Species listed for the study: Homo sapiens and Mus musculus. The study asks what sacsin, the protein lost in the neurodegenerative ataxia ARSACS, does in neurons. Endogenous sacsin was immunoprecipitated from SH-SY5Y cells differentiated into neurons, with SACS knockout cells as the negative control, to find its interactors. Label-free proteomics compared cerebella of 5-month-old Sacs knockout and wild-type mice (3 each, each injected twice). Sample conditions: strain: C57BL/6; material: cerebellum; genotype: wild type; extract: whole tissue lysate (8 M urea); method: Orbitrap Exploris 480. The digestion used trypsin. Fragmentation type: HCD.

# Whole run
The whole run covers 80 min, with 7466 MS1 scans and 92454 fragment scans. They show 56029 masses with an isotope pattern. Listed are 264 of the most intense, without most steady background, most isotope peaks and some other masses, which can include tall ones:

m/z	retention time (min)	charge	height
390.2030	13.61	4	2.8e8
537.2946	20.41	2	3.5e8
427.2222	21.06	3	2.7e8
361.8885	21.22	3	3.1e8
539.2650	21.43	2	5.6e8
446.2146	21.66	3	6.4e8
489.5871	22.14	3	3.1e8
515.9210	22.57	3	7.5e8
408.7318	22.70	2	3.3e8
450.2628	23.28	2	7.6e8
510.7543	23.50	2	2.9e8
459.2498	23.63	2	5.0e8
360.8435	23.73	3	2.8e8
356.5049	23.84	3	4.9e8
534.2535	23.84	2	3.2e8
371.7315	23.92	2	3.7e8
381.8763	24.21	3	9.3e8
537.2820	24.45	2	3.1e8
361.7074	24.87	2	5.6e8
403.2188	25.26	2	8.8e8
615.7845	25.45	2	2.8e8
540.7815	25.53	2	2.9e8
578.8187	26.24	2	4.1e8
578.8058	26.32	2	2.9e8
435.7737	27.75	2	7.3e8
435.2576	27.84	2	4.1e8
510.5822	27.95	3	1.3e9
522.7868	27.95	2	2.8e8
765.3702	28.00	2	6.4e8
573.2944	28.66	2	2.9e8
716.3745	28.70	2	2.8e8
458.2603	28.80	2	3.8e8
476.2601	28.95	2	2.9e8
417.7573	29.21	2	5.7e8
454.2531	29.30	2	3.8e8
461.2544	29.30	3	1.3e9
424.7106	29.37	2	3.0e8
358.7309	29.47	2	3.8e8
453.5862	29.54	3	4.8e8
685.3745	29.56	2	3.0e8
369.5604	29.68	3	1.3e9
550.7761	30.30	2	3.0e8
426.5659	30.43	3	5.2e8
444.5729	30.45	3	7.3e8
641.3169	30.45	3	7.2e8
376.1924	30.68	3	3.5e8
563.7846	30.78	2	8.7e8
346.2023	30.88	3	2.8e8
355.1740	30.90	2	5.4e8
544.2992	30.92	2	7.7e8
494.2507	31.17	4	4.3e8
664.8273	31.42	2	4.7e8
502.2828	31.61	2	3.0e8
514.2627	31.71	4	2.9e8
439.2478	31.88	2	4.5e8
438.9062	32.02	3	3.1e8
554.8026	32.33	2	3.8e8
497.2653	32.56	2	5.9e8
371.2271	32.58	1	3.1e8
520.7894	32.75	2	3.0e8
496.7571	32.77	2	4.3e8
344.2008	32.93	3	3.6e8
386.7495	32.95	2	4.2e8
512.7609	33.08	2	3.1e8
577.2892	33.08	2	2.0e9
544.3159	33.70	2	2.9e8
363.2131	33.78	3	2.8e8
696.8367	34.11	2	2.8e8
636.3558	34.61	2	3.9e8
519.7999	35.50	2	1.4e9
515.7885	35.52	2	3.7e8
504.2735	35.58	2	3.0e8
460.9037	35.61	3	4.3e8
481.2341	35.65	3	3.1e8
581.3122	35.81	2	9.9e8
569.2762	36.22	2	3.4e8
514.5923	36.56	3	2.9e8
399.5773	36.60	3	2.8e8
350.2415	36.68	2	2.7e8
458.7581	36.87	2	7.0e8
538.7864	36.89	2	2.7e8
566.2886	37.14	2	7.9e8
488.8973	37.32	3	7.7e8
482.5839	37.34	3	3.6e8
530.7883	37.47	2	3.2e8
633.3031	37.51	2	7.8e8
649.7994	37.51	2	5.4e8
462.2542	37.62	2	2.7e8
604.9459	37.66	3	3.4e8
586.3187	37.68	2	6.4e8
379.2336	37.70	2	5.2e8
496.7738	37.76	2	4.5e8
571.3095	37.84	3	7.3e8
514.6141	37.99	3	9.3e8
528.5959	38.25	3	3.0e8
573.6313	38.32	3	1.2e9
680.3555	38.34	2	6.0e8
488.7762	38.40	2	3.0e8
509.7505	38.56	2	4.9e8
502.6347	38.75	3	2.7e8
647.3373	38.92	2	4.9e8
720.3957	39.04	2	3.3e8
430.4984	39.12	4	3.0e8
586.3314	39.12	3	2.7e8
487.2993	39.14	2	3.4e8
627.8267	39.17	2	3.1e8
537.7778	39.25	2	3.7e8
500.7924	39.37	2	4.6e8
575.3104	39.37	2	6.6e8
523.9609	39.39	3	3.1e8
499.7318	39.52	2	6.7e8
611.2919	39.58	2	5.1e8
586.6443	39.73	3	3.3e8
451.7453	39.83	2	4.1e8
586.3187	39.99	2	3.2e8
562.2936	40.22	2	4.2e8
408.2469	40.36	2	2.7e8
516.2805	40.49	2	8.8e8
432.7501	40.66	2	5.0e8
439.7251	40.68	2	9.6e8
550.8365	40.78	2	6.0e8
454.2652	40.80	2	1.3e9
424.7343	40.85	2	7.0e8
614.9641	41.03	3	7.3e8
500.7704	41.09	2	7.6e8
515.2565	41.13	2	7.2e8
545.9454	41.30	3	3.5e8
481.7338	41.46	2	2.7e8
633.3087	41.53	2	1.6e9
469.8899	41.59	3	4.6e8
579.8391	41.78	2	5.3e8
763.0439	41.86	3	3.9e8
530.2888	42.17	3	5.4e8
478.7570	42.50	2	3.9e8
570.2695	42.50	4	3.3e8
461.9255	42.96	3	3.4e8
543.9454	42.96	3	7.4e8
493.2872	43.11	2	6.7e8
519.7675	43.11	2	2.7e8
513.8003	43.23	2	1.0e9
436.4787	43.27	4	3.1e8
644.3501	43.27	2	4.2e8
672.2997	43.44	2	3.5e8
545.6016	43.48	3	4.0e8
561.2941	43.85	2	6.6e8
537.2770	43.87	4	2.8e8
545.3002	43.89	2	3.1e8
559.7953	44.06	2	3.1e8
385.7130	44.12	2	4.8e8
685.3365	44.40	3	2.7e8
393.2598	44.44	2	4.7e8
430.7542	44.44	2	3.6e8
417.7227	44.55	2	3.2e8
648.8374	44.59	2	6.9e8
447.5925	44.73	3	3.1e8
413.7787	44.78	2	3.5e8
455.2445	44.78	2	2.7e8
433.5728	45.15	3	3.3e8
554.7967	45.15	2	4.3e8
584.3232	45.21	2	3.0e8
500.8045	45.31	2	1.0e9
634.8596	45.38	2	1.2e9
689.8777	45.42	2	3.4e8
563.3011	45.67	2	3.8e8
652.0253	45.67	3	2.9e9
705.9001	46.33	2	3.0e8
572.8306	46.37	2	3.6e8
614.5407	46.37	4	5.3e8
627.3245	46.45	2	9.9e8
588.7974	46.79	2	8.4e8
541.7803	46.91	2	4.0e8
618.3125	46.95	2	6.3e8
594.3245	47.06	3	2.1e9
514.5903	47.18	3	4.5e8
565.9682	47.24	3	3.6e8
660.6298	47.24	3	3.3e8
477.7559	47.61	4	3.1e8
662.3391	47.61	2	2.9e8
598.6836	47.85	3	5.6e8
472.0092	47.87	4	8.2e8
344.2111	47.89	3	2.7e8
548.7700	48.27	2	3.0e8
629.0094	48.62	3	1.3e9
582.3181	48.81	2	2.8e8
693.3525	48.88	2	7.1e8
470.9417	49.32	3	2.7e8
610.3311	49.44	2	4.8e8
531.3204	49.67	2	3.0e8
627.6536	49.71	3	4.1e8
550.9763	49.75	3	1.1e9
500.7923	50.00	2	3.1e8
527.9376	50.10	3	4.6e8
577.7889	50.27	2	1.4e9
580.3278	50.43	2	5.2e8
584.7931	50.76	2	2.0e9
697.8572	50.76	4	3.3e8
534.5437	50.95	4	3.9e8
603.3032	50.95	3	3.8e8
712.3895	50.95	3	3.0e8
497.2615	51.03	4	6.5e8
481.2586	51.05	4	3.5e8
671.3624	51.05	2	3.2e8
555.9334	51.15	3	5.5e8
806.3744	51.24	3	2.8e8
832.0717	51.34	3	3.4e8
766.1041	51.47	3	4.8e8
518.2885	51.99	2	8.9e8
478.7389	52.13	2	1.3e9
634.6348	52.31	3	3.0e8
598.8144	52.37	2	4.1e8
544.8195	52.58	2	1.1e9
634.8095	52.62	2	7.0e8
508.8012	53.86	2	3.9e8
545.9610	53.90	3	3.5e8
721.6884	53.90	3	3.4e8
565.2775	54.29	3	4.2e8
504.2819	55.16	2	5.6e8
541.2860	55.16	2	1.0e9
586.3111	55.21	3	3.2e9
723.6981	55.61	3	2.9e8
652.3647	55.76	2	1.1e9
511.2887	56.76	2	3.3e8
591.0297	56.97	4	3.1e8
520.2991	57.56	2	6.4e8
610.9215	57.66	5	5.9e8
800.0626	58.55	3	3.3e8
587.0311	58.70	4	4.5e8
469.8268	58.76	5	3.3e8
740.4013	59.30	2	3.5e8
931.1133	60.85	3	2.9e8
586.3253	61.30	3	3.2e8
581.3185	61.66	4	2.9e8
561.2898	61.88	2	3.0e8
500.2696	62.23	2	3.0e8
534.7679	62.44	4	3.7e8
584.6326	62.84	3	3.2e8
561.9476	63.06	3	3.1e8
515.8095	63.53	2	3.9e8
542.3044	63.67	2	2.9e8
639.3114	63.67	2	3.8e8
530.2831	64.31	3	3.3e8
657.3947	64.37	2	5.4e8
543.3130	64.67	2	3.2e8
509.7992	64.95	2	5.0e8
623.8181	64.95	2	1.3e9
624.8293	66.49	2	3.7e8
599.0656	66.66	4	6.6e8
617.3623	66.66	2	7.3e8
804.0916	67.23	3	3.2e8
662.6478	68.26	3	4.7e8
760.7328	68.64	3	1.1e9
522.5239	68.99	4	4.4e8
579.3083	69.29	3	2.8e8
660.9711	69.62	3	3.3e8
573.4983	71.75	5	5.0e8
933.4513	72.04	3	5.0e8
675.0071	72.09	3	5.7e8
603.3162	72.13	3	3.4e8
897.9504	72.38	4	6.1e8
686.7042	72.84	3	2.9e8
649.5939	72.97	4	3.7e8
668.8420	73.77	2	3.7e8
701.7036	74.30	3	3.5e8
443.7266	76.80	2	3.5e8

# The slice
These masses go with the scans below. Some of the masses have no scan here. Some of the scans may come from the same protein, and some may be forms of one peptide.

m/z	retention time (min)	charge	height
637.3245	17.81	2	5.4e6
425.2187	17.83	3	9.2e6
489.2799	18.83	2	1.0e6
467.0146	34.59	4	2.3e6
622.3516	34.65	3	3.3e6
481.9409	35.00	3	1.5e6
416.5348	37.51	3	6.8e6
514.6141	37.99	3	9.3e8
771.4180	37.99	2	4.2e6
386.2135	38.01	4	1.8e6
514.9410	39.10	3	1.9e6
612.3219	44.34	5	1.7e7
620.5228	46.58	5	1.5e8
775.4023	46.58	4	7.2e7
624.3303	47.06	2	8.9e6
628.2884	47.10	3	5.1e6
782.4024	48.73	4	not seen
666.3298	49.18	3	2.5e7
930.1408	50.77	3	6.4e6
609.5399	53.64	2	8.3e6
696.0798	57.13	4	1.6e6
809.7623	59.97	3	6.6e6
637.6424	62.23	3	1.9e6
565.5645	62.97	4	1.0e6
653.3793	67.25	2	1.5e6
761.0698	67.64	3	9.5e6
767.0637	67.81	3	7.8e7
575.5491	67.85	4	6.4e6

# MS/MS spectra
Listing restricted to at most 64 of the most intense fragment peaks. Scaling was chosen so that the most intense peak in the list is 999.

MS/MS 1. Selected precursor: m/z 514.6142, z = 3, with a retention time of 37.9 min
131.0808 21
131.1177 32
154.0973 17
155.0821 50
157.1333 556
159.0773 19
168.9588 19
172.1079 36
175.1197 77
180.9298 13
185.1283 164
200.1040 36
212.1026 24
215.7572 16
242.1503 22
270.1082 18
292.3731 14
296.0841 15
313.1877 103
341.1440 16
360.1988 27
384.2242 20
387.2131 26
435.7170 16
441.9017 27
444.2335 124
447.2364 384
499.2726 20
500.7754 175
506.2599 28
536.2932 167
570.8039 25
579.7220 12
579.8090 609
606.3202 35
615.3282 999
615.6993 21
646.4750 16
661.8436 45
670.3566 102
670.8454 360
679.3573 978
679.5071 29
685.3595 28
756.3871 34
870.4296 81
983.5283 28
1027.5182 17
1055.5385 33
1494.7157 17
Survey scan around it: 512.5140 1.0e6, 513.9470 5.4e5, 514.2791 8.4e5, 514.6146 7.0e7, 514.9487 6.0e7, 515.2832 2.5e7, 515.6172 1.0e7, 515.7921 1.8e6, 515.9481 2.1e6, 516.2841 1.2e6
Peptide: ALQASALNAWRGQR (confident, 99%)
What each peak is: 131.0808 internal-AS-CO; 157.1333 a2; 159.0773 internal-AS; 172.1079 internal-QA-CO; 175.1197 y1; 185.1283 b2; 200.1040 internal-QA; 242.1503 internal-LQ; 313.1877 b3; 360.1988 y3; 384.2242 b4; 387.2131 y6^2; 435.7170 y7-NH3^2; 444.2335 y7^2; 499.2726 y4-NH3; 500.7754 y8^2; 536.2932 y9^2; 570.8039 y10-H2O^2; 579.8090 y10^2; 606.3202 y11-H2O^2; 615.3282 y11^2; 670.3566 y12-H2O^2; 670.8454 y12-NH3^2; 679.3573 y12^2; 685.3595 y5-NH3; 756.3871 y6-NH3; 870.4296 y7-NH3

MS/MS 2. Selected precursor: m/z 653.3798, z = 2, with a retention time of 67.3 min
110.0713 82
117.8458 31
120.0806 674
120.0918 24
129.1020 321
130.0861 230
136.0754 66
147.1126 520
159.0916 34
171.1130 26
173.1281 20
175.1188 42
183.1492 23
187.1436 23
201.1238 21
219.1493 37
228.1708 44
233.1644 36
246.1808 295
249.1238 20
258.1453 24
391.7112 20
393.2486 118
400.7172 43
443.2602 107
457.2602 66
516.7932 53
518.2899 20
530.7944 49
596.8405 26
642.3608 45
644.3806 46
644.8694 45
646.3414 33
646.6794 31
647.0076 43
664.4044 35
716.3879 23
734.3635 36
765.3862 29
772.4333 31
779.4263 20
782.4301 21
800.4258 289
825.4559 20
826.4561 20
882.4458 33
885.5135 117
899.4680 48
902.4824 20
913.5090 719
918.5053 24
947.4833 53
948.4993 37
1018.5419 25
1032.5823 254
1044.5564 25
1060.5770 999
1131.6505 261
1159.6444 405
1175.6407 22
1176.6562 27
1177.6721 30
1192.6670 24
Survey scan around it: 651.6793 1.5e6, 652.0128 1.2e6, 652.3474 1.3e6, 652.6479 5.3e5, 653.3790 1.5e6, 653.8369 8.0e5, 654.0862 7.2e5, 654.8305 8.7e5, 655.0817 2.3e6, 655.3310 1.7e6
Peptide: LGSLRDSALFVK (confident, 99%)
What each peak is: 120.0806 immonium F; 129.1020 y1-H2O; 130.0861 y1-NH3; 147.1126 y1; 171.1130 b2; 173.1281 internal-SL-CO; 201.1238 internal-SL; 228.1708 y2-H2O; 246.1808 y2; 258.1453 b3; 391.7112 b8-H2O^2; 393.2486 y3; 400.7172 b8^2; 457.2602 b9^2; 530.7944 b10^2; 596.8405 y11^2; 642.3608 b6; 644.3806 precursor-H2O^2; 644.8694 precursor-NH3^2; 664.4044 y6; 772.4333 a8; 779.4263 y7; 800.4258 b8; 885.5135 a9; 913.5090 b9; 918.5053 y8-NH3; 1032.5823 a10; 1060.5770 b10; 1131.6505 a11; 1159.6444 b11; 1175.6407 y11-NH3; 1192.6670 y11

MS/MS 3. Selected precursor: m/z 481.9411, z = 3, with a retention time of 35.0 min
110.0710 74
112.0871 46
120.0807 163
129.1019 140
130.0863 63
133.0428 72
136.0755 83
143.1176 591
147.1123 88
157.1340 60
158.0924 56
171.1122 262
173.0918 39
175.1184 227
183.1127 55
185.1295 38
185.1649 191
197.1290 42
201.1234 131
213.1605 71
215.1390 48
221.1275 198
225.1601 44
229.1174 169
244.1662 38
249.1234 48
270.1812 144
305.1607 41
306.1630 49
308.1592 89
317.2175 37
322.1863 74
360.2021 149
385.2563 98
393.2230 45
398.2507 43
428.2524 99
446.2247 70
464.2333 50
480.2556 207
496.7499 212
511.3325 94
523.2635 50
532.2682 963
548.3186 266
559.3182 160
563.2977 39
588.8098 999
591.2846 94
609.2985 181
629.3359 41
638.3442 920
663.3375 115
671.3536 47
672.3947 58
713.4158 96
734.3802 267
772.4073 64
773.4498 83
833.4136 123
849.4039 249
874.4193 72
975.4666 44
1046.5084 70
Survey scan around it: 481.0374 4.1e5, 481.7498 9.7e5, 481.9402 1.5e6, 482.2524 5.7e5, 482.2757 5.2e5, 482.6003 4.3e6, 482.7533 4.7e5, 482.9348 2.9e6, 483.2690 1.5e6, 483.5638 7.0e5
Peptide: QRILC[Carbamidomethyl]TLNQGLK (fairly confident, 90%)
What each peak is: 112.0871 immonium R-NH3; 129.1019 y1-H2O; 130.0863 y1-NH3; 133.0428 immonium C(cam); 147.1123 y1; 317.2175 y3; 398.2507 b3; 428.2524 y4-NH3; 511.3325 b4; 559.3182 y5; 672.3947 y6; 772.4073 b6; 773.4498 y7
Another precursor seems to contribute: LDADYPLR [z=2] - 175.1184 y1; 229.1174 b2; 385.2563 y3; 548.3186 y4; 734.3802 y6; 849.4039 y7

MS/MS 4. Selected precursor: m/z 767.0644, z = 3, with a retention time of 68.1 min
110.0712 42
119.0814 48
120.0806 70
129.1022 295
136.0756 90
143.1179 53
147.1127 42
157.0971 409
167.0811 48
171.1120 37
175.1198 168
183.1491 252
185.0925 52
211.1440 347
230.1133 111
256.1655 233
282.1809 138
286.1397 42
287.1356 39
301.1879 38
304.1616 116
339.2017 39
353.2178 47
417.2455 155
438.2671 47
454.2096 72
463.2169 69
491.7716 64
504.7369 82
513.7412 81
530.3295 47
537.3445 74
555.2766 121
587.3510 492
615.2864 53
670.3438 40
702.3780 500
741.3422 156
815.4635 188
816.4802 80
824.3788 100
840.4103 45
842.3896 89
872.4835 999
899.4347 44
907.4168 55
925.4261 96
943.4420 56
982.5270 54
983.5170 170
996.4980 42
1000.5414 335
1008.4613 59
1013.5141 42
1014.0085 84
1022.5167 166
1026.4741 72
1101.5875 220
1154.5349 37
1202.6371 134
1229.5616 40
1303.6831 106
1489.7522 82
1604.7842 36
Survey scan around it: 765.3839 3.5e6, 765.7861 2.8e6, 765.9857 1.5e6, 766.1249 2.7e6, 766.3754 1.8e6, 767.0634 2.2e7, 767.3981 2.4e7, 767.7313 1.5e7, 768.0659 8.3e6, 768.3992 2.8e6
Peptide: GVVPLAGTDGETTTQGLDGLLER (confident, 99%)
What each peak is: 129.1022 a2; 143.1179 internal-GL-CO; 157.0971 b2; 171.1120 internal-GL; 175.1198 y1; 183.1491 internal-PL-CO; 211.1440 internal-PL; 230.1133 internal-TQ; 256.1655 b3; 282.1809 internal-PLA; 286.1397 internal-GLD; 287.1356 y2-NH3; 304.1616 y2; 339.2017 internal-PLAG; 353.2178 b4; 417.2455 y3; 491.7716 y9-H2O^2; 530.3295 y4; 537.3445 b6; 555.2766 internal-PLAGTD; 587.3510 y5; 702.3780 y6; 815.4635 y7; 872.4835 y8; 982.5270 y9-H2O; 983.5170 y9-NH3; 996.4980 b11; 1000.5414 y9; 1013.5141 y20-H2O^2; 1014.0085 y20-NH3^2; 1022.5167 y20^2; 1101.5875 y10; 1202.6371 y11; 1303.6831 y12; 1489.7522 y14; 1604.7842 y15

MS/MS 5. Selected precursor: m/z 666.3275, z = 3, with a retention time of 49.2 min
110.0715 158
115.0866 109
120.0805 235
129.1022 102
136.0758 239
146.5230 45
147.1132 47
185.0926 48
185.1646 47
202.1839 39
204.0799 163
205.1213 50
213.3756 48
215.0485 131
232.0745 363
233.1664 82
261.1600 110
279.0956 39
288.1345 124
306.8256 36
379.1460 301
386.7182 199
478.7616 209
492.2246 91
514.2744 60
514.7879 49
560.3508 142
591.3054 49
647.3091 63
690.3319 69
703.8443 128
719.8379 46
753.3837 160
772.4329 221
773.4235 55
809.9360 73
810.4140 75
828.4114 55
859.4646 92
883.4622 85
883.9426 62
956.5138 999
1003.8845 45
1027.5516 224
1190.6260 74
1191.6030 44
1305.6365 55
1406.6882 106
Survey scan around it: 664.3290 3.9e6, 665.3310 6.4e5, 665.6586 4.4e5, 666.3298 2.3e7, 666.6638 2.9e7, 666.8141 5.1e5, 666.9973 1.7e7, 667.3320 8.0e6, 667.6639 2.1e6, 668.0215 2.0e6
Peptide: AC[Carbamidomethyl]FLVTDYAPSPDGSIRK (confident, 99%)
What each peak is: 120.0805 immonium F; 129.1022 y1-H2O; 136.0758 immonium Y; 147.1132 y1; 185.0926 internal-PS; 204.0799 a2; 232.0745 b2; 233.1664 internal-FL-CO; 261.1600 internal-FL; 279.0956 internal-DY; 379.1460 b3; 386.7182 y7^2; 478.7616 y9^2; 492.2246 b4; 514.2744 y10^2; 560.3508 y5; 591.3054 b5; 703.8443 y13^2; 753.3837 y14^2; 772.4329 y7; 809.9360 y15^2; 859.4646 y8; 883.4622 y16^2; 956.5138 y9; 1027.5516 y10; 1190.6260 y11; 1305.6365 y12; 1406.6882 y13

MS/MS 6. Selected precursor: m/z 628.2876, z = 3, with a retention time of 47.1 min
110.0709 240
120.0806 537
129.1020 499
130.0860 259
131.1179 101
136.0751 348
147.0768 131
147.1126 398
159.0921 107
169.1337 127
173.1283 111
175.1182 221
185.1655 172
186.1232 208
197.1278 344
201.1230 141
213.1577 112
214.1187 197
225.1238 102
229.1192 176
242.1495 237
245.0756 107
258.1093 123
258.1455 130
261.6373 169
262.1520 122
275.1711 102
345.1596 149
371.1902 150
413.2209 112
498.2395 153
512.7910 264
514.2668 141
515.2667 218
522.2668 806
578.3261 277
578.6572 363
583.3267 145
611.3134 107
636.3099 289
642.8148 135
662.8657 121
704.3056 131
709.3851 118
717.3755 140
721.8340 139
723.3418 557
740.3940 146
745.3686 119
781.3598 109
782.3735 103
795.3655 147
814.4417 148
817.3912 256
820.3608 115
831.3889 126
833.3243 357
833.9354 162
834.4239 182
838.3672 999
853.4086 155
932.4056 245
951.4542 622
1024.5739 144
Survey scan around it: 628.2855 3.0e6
Peptide: IQEMSDEVLDSNPYSR (confident, 99%)
What each peak is: 136.0751 immonium Y; 175.1182 y1; 225.1238 b2-NH3; 242.1495 b2; 261.6373 y4^2; 262.1520 y2; 371.1902 b3; 522.2668 y4; 636.3099 y5; 723.3418 y6; 820.3608 y7-H2O; 833.3243 b7; 838.3672 y7; 932.4056 b8; 951.4542 y8

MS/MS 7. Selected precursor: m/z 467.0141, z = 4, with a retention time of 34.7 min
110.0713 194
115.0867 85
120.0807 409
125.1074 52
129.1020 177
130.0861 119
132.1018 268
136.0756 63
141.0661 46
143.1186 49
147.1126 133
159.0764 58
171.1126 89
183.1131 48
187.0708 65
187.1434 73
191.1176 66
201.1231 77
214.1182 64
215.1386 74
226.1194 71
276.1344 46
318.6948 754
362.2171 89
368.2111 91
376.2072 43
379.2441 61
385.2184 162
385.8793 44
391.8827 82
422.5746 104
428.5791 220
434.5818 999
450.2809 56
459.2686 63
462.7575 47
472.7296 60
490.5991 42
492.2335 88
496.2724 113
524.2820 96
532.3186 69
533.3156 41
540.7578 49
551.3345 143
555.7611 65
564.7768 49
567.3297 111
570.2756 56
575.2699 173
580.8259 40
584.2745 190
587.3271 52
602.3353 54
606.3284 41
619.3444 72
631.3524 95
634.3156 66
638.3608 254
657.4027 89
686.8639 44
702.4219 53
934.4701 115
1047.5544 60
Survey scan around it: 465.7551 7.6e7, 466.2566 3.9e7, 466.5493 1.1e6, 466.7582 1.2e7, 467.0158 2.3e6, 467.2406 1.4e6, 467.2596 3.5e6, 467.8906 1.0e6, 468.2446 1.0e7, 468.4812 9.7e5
Peptide: KIHPQTIISGWREATK (fairly confident, 90%)
What each peak is: 110.0713 immonium H; 129.1020 y1-H2O; 130.0861 y1-NH3; 147.1126 y1; 362.2171 b3-NH3; 379.2441 b3; 459.2686 b4-NH3; 462.7575 precursor-NH3^4; 496.2724 y13^3; 524.2820 y9^2; 580.8259 y10^2; 587.3271 b5-NH3; 631.3524 b11^2; 686.8639 y12-NH3^2; 934.4701 y8; 1047.5544 y9

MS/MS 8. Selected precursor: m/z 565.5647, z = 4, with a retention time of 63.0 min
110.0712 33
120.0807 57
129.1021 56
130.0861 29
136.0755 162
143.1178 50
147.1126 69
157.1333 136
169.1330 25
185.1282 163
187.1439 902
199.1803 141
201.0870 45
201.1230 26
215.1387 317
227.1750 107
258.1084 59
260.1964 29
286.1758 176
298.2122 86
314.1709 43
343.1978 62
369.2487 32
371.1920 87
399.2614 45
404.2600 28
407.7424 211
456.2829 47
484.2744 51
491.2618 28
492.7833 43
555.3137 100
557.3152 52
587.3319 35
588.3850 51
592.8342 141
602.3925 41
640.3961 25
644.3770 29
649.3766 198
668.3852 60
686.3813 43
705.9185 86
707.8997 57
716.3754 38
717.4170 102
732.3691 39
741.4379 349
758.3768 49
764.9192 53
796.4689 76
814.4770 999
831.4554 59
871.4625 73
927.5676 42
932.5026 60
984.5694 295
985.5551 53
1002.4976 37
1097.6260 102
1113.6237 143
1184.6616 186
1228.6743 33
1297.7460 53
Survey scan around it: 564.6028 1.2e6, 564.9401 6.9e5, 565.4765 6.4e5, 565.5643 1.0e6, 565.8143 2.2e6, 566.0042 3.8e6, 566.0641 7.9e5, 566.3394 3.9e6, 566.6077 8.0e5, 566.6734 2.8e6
Peptide: ILLSSGRDAALMVTNDGATILK (confident, 99%)
What each peak is: 129.1021 y1-H2O; 130.0861 y1-NH3; 147.1126 y1; 187.1439 y3^2; 199.1803 a2; 227.1750 b2; 258.1084 internal-DAA; 260.1964 y2; 343.1978 internal-GATI; 371.1920 internal-DAAL; 602.3925 y6; 717.4170 y7; 831.4554 y8; 932.5026 y9; 1097.6260 b11; 1228.6743 b12
Another precursor seems to contribute: TIAIIAEGIPEALTRK [z=3] - 215.1387 b2; 286.1758 b3; 399.2614 b4; 404.2600 y3; 588.3850 y5; 814.4770 y7; 927.5676 y8; 1113.6237 y10; 1184.6616 y11; 1297.7460 y12

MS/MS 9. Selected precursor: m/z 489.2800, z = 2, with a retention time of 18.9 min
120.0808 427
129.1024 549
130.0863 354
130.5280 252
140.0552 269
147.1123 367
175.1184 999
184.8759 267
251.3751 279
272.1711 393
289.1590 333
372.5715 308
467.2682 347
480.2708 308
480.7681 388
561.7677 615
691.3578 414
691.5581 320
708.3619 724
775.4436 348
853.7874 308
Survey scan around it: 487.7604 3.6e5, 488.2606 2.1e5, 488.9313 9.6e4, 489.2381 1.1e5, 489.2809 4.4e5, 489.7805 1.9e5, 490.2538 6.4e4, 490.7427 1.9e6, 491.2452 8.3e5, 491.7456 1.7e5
Peptide: no confident match

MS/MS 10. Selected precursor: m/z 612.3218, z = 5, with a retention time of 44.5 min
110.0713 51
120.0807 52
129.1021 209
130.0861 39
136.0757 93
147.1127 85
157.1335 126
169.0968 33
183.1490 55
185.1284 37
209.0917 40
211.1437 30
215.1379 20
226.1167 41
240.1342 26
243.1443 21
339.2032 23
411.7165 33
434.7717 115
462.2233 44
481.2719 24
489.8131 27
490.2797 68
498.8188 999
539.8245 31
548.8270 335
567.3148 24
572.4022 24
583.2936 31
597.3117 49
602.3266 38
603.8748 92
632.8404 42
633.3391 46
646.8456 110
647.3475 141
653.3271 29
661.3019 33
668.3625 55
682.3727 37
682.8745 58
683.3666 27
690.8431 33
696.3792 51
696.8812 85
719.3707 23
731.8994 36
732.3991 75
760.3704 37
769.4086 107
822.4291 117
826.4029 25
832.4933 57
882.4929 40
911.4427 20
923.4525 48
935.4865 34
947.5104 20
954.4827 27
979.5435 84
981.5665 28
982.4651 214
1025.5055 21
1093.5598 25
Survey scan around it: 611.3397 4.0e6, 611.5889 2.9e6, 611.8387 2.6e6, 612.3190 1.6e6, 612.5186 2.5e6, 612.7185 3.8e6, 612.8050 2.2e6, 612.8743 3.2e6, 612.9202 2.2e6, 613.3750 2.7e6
Peptide: ALSDHHVYLEGTLLKPNM[Oxidation]VTPGHACPIK (leaning, 75%); ALSDHHVYLEGTLLKP[Oxidation]NMVTPGHACPIK (doubtful, 5%)
These differ only in where the modification sits.
What each peak is, taking the likeliest candidate: 110.0713 immonium H; 129.1021 y1-H2O; 130.0861 y1-NH3; 136.0757 immonium Y; 147.1127 y1; 157.1335 a2; 185.1284 b2; 411.7165 y8^2; 462.2233 b8^2; 583.2936 b10^2; 653.3271 b12-H2O^2; 661.3019 b6; 668.3625 y6; 690.8431 y13^2; 760.3704 b7; 822.4291 y8; 923.4525 b8

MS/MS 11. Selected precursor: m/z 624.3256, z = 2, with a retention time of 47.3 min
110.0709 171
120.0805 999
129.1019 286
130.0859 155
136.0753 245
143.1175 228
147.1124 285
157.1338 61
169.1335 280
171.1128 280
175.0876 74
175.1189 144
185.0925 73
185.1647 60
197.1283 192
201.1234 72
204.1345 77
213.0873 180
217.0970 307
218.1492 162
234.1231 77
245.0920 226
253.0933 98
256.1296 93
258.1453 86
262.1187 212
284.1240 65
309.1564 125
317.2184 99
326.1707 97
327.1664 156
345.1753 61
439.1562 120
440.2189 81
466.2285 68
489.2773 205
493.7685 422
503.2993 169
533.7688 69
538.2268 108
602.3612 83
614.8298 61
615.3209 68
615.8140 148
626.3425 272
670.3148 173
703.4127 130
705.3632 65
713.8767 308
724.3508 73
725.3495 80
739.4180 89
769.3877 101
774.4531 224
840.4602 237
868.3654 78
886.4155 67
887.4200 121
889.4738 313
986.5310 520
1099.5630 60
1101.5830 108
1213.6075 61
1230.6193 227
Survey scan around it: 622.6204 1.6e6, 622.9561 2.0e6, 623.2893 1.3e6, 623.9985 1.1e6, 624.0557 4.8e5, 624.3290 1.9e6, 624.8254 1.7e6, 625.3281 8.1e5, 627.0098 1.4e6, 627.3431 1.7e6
Peptide: FNPDATVWVAK (confident, 99%)
What each peak is: 120.0805 immonium F; 129.1019 y1-H2O; 130.0859 y1-NH3; 147.1124 y1; 185.0925 internal-PD-CO; 201.1234 y2-NH3; 213.0873 internal-PD; 218.1492 y2; 234.1231 a2; 245.0920 b2-NH3; 262.1187 b2; 284.1240 internal-PDA; 317.2184 y3; 493.7685 y9^2; 503.2993 y4; 602.3612 y5; 615.3209 precursor-H2O^2; 615.8140 precursor-NH3^2; 670.3148 internal-PDATVW; 703.4127 y6; 774.4531 y7; 889.4738 y8; 986.5310 y9
Another precursor seems to contribute: VASSVPVENFTIHGGLSR [z=3] - 171.1128 b2; 175.1189 y1; 258.1453 b3; 345.1753 b4; 489.2773 y5; 739.4180 y7; 1101.5830 y10; 1230.6193 y11

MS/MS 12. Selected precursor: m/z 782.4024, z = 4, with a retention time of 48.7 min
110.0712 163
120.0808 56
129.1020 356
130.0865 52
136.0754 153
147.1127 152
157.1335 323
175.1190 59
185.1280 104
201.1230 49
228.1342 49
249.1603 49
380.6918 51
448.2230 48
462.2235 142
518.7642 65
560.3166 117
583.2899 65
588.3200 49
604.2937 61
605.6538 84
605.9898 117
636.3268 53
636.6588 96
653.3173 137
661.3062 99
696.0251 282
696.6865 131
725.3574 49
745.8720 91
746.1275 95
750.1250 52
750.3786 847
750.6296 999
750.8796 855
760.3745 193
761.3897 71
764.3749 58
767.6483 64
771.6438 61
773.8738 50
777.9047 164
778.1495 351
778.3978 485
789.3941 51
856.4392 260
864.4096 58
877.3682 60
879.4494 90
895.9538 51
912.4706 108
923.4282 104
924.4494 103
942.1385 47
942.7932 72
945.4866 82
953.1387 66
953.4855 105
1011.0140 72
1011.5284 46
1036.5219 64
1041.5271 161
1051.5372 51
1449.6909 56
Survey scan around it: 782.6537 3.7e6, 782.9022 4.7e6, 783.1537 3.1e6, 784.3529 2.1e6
Peptide: ALSDHHVYLEGTLLKPNMVT[Formyl]PGHAC[Carbamidomethyl]PIK (doubtful, 35%)
What each peak is: 110.0712 immonium H; 129.1020 y1-H2O; 130.0865 y1-NH3; 136.0754 immonium Y; 147.1127 y1; 157.1335 a2; 185.1280 b2; 380.6918 b7^2; 462.2235 b8^2; 518.7642 b9^2; 583.2899 b10^2; 588.3200 y5; 653.3173 b12-H2O^2; 661.3062 b6; 725.3574 y13^2; 760.3745 b7; 777.9047 precursor-H2O^4; 778.1495 precursor-NH3^4; 778.3978 precursor-NH3^4 isotope; 789.3941 y14^2; 879.4494 y8; 923.4282 b8; 1036.5219 b9; 1051.5372 b19-NH3^2; 1449.6909 y13

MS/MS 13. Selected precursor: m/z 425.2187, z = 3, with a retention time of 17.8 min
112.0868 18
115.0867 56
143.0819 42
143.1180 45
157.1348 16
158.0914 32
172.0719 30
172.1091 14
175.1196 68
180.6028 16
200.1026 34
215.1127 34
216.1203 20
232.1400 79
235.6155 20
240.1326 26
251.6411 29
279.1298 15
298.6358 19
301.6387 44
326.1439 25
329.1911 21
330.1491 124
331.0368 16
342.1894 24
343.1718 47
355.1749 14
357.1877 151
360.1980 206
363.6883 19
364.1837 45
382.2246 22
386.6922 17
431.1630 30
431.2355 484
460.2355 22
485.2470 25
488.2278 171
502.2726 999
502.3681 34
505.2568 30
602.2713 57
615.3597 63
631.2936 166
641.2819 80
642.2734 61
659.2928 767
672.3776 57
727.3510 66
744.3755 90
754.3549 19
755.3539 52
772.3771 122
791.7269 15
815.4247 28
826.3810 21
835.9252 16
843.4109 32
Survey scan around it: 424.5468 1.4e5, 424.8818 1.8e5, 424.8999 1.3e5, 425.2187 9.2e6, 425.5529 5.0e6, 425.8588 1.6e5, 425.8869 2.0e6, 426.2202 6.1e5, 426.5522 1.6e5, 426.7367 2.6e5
Peptide: RAEMNGLAAQGR (confident, 99%)
What each peak is: 112.0868 immonium R-NH3; 115.0867 internal-AA-CO; 143.0819 internal-AA; 158.0914 y1-NH3; 172.0719 internal-NG; 172.1091 internal-AQ-CO; 175.1196 y1; 180.6028 y3^2; 200.1026 internal-AQ; 215.1127 y2-NH3; 216.1203 y4^2; 232.1400 y2; 235.6155 b4-H2O^2; 251.6411 y5^2; 301.6387 b5^2; 329.1911 a3; 330.1491 b6^2; 342.1894 y3-H2O; 343.1718 y3-NH3; 357.1877 b3; 360.1980 y3; 386.6922 b7^2; 431.2355 y4; 460.2355 a4; 485.2470 y5-NH3; 488.2278 b4; 502.2726 y5; 602.2713 b5; 615.3597 y6; 631.2936 a6; 641.2819 b6-H2O; 659.2928 b6; 672.3776 y7; 755.3539 b7-NH3; 772.3771 b7; 826.3810 b8-NH3; 843.4109 b8

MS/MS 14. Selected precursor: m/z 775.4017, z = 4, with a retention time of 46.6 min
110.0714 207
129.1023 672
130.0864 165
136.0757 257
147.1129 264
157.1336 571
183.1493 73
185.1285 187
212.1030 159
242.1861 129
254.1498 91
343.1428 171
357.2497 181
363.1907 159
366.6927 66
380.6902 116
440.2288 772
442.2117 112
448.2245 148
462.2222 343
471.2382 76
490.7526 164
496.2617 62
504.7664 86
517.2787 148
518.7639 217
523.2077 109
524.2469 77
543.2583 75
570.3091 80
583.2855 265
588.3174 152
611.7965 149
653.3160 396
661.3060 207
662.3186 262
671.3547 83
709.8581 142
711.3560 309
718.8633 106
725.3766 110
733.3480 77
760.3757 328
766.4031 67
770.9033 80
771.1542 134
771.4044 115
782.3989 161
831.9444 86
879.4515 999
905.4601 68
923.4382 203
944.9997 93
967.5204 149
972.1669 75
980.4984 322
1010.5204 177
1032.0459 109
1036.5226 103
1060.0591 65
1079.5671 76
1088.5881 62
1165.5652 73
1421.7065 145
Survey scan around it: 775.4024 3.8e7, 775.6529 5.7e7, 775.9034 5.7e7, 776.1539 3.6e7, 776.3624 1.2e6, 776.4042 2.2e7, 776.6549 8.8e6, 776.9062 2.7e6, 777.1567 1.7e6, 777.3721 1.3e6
Peptide: ALSDHHVYLEGTLLKPNMVTPGHAC[Carbamidomethyl]PIK (confident, 99%)
What each peak is: 110.0714 immonium H; 129.1023 y1-H2O; 130.0864 y1-NH3; 136.0757 immonium Y; 147.1129 y1; 157.1336 a2; 185.1285 b2; 212.1030 internal-PN; 242.1861 y2-H2O; 254.1498 b3-H2O; 343.1428 internal-PNM; 357.2497 y3; 363.1907 y6^2; 380.6902 b7^2; 440.2288 y8^2; 442.2117 internal-PNMV; 462.2222 b8^2; 471.2382 internal-KPNM; 490.7526 y9^2; 517.2787 y4; 518.7639 b9^2; 523.2077 internal-PGHAC[Carbamidomethyl]; 524.2469 b5; 543.2583 internal-PNMVT; 583.2855 b10^2; 588.3174 y5; 611.7965 b11^2; 653.3160 b12-H2O^2; 661.3060 b6; 662.3186 b12^2; 709.8581 b13-H2O^2; 711.3560 y13^2; 718.8633 b13^2; 725.3766 y6; 760.3757 b7; 766.4031 b14-H2O^2; 770.9033 precursor-H2O^4; 771.1542 precursor-NH3^4; 771.4044 precursor-NH3^4 isotope; 782.3989 y7; 831.9444 y15^2; 879.4515 y8; 923.4382 b8; 944.9997 b17^2; 967.5204 y18^2; 972.1669 y26^3; 980.4984 y9; 1010.5204 b18^2; 1032.0459 y19^2; 1036.5226 b9; 1060.0591 b19^2; 1079.5671 y10; 1088.5881 y20^2; 1165.5652 b10; 1421.7065 y13

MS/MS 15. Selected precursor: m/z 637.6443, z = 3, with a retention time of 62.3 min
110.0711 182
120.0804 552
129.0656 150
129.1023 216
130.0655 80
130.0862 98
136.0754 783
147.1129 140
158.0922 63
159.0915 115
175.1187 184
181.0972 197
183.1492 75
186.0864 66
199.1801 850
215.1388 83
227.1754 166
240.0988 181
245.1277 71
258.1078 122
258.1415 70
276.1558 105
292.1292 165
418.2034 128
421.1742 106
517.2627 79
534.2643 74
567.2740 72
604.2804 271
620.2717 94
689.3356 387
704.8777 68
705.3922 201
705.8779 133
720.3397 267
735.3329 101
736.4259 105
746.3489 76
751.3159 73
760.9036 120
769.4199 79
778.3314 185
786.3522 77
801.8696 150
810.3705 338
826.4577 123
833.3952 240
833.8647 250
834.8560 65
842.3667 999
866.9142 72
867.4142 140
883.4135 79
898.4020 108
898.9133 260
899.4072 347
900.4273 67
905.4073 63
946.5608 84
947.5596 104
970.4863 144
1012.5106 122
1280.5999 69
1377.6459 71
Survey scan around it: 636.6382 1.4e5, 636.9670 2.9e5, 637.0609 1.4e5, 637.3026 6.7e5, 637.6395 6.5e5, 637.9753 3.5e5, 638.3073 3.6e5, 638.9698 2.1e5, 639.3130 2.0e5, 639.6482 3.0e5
Peptide: YQEIPFYHIWSGSQR (confident, 98%)
What each peak is: 110.0711 immonium H; 120.0804 immonium F; 136.0754 immonium Y; 158.0922 y1-NH3; 159.0915 immonium W; 175.1187 y1; 292.1292 b2; 421.1742 b3; 534.2643 b4; 567.2740 y9^2; 689.3356 b10^2; 720.3397 y6; 970.4863 y8; 1280.5999 y10; 1377.6459 b10

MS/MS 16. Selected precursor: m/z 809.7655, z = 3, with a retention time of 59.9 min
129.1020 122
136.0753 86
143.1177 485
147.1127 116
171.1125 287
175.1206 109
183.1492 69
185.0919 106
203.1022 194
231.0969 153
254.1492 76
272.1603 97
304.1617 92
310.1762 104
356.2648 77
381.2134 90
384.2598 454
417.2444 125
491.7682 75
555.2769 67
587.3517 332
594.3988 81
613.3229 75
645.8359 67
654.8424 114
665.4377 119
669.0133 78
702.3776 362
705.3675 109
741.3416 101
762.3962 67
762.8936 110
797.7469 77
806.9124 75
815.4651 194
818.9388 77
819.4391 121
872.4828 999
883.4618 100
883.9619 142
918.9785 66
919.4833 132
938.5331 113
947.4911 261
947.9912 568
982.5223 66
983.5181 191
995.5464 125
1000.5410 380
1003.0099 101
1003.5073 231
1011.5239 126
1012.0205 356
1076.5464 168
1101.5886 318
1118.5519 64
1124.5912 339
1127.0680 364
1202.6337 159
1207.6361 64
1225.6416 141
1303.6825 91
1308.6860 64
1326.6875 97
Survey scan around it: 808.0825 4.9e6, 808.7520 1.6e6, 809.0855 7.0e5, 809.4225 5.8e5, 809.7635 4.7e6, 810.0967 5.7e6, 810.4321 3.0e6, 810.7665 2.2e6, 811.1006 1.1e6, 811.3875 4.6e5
Compared with scan 4, this peptide measures about 128.10 Da heavier. Shared peaks include that scan's y5, y6, y7, y8, y9, y10, y11 and y12. Shifted by that mass: scan 4's b3 to 384.2598 (b4 here), b6 to 665.4377 (b7 here), b11 to 1124.5912 (b12 here).
Peptide: KGVVPLAGTDGETTTQGLDGLLER (confident, 99%)
What each peak is: 143.1177 internal-GL-CO; 171.1125 internal-GL; 175.1206 y1; 185.0919 internal-TT-H2O; 203.1022 internal-TT; 231.0969 internal-ET; 304.1617 y2; 356.2648 a4; 384.2598 b4; 417.2444 y3; 491.7682 y9-H2O^2; 555.2769 internal-PLAGTD; 587.3517 y5; 594.3988 b6; 613.3229 b13^2; 654.8424 b14-H2O^2; 665.4377 b7; 702.3776 y6; 705.3675 b15-H2O^2; 806.9124 b17^2; 815.4651 y7; 872.4828 y8; 938.5331 b10; 982.5223 y9-H2O; 983.5181 y9-NH3; 995.5464 b11; 1000.5410 y9; 1101.5886 y10; 1124.5912 b12; 1202.6337 y11; 1207.6361 b13-H2O; 1225.6416 b13; 1303.6825 y12; 1308.6860 b14-H2O; 1326.6875 b14

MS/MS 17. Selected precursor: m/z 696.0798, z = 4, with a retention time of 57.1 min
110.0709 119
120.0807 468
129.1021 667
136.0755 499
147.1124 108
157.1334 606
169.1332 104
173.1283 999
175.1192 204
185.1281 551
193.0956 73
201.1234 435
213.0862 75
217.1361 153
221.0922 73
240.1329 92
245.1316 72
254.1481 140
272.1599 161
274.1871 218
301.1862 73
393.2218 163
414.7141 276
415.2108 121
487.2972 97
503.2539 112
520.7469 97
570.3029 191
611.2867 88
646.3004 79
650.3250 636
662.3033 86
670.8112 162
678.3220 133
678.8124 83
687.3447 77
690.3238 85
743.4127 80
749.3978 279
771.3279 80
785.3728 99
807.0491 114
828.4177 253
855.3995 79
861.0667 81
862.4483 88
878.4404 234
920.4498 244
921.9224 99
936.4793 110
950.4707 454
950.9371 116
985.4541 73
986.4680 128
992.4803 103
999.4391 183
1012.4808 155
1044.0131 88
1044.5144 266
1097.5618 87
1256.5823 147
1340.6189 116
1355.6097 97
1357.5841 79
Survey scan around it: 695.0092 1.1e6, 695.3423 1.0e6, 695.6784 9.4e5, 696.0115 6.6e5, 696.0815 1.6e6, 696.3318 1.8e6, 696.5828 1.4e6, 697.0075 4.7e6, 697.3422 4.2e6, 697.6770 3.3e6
Peptide: TVYGGGC[Carbamidomethyl]SEM[Oxidation]LM[Oxidation]AHAVTQLANRTPGK (tentative, 60%)
What each peak is: 110.0709 immonium H; 129.1021 y1-H2O; 136.0755 immonium Y; 147.1124 y1; 173.1283 a2; 201.1234 b2; 254.1481 internal-AVT-H2O; 272.1599 internal-AVT; 301.1862 y3; 743.4127 y7; 861.0667 y24^3; 1044.0131 y19^2; 1340.6189 y25^2

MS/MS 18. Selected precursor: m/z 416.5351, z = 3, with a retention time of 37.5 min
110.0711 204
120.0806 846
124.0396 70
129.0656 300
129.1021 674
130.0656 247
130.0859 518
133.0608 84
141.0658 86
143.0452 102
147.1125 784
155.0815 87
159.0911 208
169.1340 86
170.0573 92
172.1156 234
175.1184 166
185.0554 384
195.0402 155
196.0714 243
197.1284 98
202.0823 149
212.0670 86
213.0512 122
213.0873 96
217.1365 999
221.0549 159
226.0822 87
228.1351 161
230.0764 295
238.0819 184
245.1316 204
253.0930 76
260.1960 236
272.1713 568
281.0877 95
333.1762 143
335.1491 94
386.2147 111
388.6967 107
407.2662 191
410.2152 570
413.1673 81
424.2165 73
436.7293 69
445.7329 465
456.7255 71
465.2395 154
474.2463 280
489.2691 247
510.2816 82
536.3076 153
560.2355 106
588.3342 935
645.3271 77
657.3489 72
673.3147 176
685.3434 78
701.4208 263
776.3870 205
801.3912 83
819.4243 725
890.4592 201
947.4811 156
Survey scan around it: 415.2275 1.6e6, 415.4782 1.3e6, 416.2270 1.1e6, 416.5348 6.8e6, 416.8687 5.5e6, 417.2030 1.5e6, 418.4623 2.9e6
Peptide: DNAGAAT[Dehydrated]EEFIK (leaning, 70%); DNAGAATE[Dehydrated]EFIK (doubtful, 20%)
These differ only in where the modification sits.
What each peak is, taking the likeliest candidate: 120.0806 immonium F; 129.0656 internal-AG; 129.1021 y1-H2O; 130.0859 y1-NH3; 147.1125 y1; 155.0815 internal-AT[Dehydrated]; 202.0823 a2; 212.0670 b2-H2O; 213.0512 b2-NH3; 213.0873 internal-T[Dehydrated]E; 230.0764 b2; 260.1960 y2; 333.1762 y5^2; 407.2662 y3; 410.2152 y7^2; 413.1673 internal-AT[Dehydrated]EE; 436.7293 y8-H2O^2; 445.7329 y8^2; 465.2395 y9-H2O^2; 474.2463 y9^2; 536.3076 y4; 819.4243 y7; 890.4592 y8; 947.4811 y9

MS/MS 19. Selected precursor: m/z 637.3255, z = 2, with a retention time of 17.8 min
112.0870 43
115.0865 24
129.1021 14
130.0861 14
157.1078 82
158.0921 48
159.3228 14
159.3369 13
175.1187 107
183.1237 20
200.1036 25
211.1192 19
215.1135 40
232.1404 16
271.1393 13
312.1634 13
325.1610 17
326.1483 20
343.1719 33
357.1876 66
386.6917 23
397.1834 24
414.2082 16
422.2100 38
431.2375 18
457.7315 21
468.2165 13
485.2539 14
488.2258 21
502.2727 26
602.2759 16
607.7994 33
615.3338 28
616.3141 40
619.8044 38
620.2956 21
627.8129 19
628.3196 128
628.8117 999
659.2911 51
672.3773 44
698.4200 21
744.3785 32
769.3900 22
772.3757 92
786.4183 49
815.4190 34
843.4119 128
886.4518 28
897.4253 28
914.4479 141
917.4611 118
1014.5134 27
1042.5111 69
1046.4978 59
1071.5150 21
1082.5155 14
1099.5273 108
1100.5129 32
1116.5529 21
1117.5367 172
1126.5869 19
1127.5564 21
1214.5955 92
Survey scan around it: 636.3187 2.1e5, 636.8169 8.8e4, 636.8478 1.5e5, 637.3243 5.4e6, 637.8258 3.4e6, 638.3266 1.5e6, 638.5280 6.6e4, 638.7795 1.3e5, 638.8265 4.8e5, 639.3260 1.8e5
Same neutral mass as scan 13, in a different charge state and at about the same time. The peaks in common include scan 13's b7, b7^2, b8, y1, y2, y4, y5 and y7.
Peptide: RAEMNGLAAQGR (confident, 99%)
What each peak is: 112.0870 immonium R-NH3; 157.1078 y1-H2O; 158.0921 y1-NH3; 175.1187 y1; 200.1036 internal-AQ; 211.1192 b2-NH3; 215.1135 y2-NH3; 232.1404 y2; 271.1393 internal-AAQ; 343.1719 y3-NH3; 357.1876 b3; 386.6917 b7^2; 414.2082 y4-NH3; 422.2100 b8^2; 431.2375 y4; 457.7315 b9^2; 488.2258 b4; 502.2727 y5; 602.2759 b5; 628.3196 precursor-H2O^2; 628.8117 precursor-NH3^2; 659.2911 b6; 672.3773 y7; 744.3785 a7; 769.3900 y8-NH3; 772.3757 b7; 786.4183 y8; 815.4190 a8; 843.4119 b8; 886.4518 a9; 897.4253 b9-NH3; 914.4479 b9; 917.4611 y9; 1014.5134 a10; 1042.5111 b10; 1046.4978 y10; 1099.5273 b11; 1100.5129 y11-NH3; 1117.5367 y11

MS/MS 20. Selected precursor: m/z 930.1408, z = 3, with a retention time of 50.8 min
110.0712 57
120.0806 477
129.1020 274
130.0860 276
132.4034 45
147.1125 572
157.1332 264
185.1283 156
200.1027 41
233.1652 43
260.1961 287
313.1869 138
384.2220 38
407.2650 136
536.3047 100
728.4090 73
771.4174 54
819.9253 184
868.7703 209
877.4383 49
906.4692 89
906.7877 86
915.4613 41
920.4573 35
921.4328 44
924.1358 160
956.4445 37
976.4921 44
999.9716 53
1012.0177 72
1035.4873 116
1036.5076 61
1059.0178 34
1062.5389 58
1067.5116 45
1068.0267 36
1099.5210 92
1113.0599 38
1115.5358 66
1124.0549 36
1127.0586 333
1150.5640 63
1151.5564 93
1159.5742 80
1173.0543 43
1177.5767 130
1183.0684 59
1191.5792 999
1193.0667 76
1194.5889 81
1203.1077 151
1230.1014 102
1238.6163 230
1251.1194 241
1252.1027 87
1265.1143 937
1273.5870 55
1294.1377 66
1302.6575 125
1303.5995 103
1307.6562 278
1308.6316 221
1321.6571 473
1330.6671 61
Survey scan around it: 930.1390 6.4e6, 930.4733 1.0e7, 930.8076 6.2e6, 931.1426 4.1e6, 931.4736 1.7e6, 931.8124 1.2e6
Compared with scan 1, the neutral mass is about 1246.58 Da heavier. Recurring here: that scan's b2, b3 and b4. Shifted by that mass, divided by the ion's charge: that scan's y7^2 to 1067.5116 (y19^2 here), y8^2 to 1124.0549 (y20^2 here), y9^2 to 1159.5742 (y21^2 here), y10^2 to 1203.1077 (y22^2 here), y11^2 to 1238.6163 (y23^2 here).
Peptide: ALQASALNAWRGQRDNAGAATEEFIK (confident, 99%)
What each peak is: 120.0806 immonium F; 129.1020 y1-H2O; 130.0860 y1-NH3; 147.1125 y1; 157.1332 a2; 185.1283 b2; 200.1027 internal-QA; 260.1961 y2; 313.1869 b3; 384.2220 b4; 407.2650 y3; 536.3047 y4; 819.9253 b15^2; 868.7703 y24^3; 924.1358 precursor-H2O^3; 976.4921 b19^2; 1012.0177 b20^2; 1059.0178 y19-NH3^2; 1062.5389 b21^2; 1067.5116 y19^2; 1124.0549 y20^2; 1127.0586 b22^2; 1150.5640 y11; 1159.5742 y21^2; 1183.0684 b23-NH3^2; 1191.5792 b23^2; 1194.5889 y22-NH3^2; 1203.1077 y22^2; 1230.1014 y23-NH3^2; 1238.6163 y23^2; 1265.1143 b24^2; 1294.1377 y24-NH3^2; 1302.6575 y24^2; 1321.6571 b25^2

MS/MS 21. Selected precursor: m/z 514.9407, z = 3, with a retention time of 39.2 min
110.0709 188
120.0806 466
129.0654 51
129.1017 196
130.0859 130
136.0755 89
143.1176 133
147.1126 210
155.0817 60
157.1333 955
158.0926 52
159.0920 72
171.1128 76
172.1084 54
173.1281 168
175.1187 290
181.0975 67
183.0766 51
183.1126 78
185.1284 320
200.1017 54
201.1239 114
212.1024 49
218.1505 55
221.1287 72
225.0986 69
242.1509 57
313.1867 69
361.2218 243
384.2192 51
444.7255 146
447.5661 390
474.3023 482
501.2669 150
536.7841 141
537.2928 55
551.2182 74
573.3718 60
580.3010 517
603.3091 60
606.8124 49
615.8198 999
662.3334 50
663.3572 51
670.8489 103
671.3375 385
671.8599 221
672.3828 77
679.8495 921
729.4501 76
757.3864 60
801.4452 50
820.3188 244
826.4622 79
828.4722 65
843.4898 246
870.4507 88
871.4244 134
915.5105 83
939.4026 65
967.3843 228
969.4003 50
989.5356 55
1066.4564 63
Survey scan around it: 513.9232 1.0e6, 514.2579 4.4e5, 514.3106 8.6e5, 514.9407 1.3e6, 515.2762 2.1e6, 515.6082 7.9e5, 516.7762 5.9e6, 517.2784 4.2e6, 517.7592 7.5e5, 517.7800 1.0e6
Against scan 1, this peptide measures about 0.98 Da heavier. The peaks in common include that scan's b2, b3, b4 and y1. Shifted by that mass, divided by the ion's charge: scan 1's y7^2 to 444.7255, y8^2 to 501.2669, y9^2 to 536.7841, y10^2 to 580.3010, y11^2 to 615.8198.
Peptide: ALQASALNAWRGQ[Deamidated]R (tentative, 50%); ALQASALN[Deamidated]AWRGQR (tentative, 45%)
These differ only in where the modification sits.
What each peak is, taking the likeliest candidate: 157.1333 a2; 158.0926 y1-NH3; 159.0920 immonium W; 172.1084 internal-QA-CO; 175.1187 y1; 181.0975 y3^2; 185.1284 b2; 200.1017 internal-QA; 242.1509 internal-LQ; 313.1867 b3; 384.2192 b4; 444.7255 y7^2; 501.2669 y8^2; 536.7841 y9^2; 580.3010 y10^2; 606.8124 y11-H2O^2; 615.8198 y11^2; 670.8489 y12-H2O^2; 671.3375 y12-NH3^2; 679.8495 y12^2; 871.4244 y7-NH3

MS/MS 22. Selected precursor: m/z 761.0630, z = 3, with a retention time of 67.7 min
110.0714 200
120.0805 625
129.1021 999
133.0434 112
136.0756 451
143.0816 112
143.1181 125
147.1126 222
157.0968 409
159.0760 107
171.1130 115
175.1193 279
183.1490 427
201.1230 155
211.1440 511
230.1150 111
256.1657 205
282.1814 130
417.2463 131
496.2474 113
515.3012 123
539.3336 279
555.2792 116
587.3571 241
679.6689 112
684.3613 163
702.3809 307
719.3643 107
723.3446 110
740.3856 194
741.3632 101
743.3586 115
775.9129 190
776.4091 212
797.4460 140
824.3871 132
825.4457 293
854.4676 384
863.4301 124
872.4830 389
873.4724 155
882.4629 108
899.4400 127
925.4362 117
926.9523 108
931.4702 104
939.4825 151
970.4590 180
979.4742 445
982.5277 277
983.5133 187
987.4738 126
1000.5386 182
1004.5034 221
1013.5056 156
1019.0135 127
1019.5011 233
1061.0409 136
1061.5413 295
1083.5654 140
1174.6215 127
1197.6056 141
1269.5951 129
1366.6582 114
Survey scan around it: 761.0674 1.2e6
Peptide: not identified

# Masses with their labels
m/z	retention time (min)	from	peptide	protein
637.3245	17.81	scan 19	RAEMNGLAAQGR	Aldoc
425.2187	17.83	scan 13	RAEMNGLAAQGR	Aldoc
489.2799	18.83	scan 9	not assigned	-
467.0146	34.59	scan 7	KIHPQTIISGWREATK	Cct2
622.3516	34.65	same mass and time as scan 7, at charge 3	KIHPQTIISGWREATK	Cct2
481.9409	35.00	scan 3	QRILC[Carbamidomethyl]TLNQGLK	Shank2
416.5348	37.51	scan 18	DNAGAAT[Dehydrated]EEFIK (site uncertain)	Aldoc
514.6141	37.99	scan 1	ALQASALNAWRGQR	Aldoc
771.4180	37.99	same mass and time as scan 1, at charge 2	ALQASALNAWRGQR	Aldoc
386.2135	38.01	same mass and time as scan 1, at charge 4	ALQASALNAWRGQR	Aldoc
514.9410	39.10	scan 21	ALQASALNAWRGQ[Deamidated]R (site uncertain)	Aldoc
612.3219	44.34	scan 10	ALSDHHVYLEGTLLKPNM[Oxidation]VTPGHACPIK (site uncertain)	Aldoc
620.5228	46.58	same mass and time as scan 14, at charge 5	ALSDHHVYLEGTLLKPNMVTPGHAC[Carbamidomethyl]PIK	Aldoc
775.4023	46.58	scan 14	ALSDHHVYLEGTLLKPNMVTPGHAC[Carbamidomethyl]PIK	Aldoc
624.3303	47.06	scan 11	FNPDATVWVAK	Shank2
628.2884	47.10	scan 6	IQEMSDEVLDSNPYSR	Uba5
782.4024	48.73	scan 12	ALSDHHVYLEGTLLKPNMVT[Formyl]PGHAC[Carbamidomethyl]PIK (only a guess)	Aldoc, if the peptide is right
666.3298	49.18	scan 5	AC[Carbamidomethyl]FLVTDYAPSPDGSIRK	Kcnc3
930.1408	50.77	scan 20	ALQASALNAWRGQRDNAGAATEEFIK	Aldoc
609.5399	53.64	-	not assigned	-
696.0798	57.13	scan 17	TVYGGGC[Carbamidomethyl]SEM[Oxidation]LM[Oxidation]AHAVTQLANRTPGK (uncertain)	Cct2, if the peptide is right
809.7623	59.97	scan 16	KGVVPLAGTDGETTTQGLDGLLER	Aldoc
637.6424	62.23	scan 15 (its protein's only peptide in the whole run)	YQEIPFYHIWSGSQR	Unc5c (rests on one peptide)
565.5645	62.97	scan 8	ILLSSGRDAALMVTNDGATILK	Cct2
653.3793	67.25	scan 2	LGSLRDSALFVK	Cdc42ep4
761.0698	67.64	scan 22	not assigned	-
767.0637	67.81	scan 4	GVVPLAGTDGETTTQGLDGLLER	Aldoc
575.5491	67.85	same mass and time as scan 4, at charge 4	GVVPLAGTDGETTTQGLDGLLER	Aldoc

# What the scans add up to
- Scans 1, 4, 10, 13, 14, 16, 18, 19, 20 and 21: 7 peptides of Fructose-bisphosphate aldolase C (Aldoc, P05063). These scans cover residues 111-134, 216-243 and 305-342 of its 363 residues. Scan 12 may belong here too.
- Scans 3 and 11: 2 peptides of SH3 and multiple ankyrin repeat domains 2 (Shank2, D3Z5K8). These scans cover residues 74-96 of its 1841 residues.
- Scans 7 and 8: 2 peptides of T-complex protein 1 subunit beta (Cct2, P80314). These scans cover residues 51-72 and 120-135 of its 535 residues. Scan 17 may belong here too.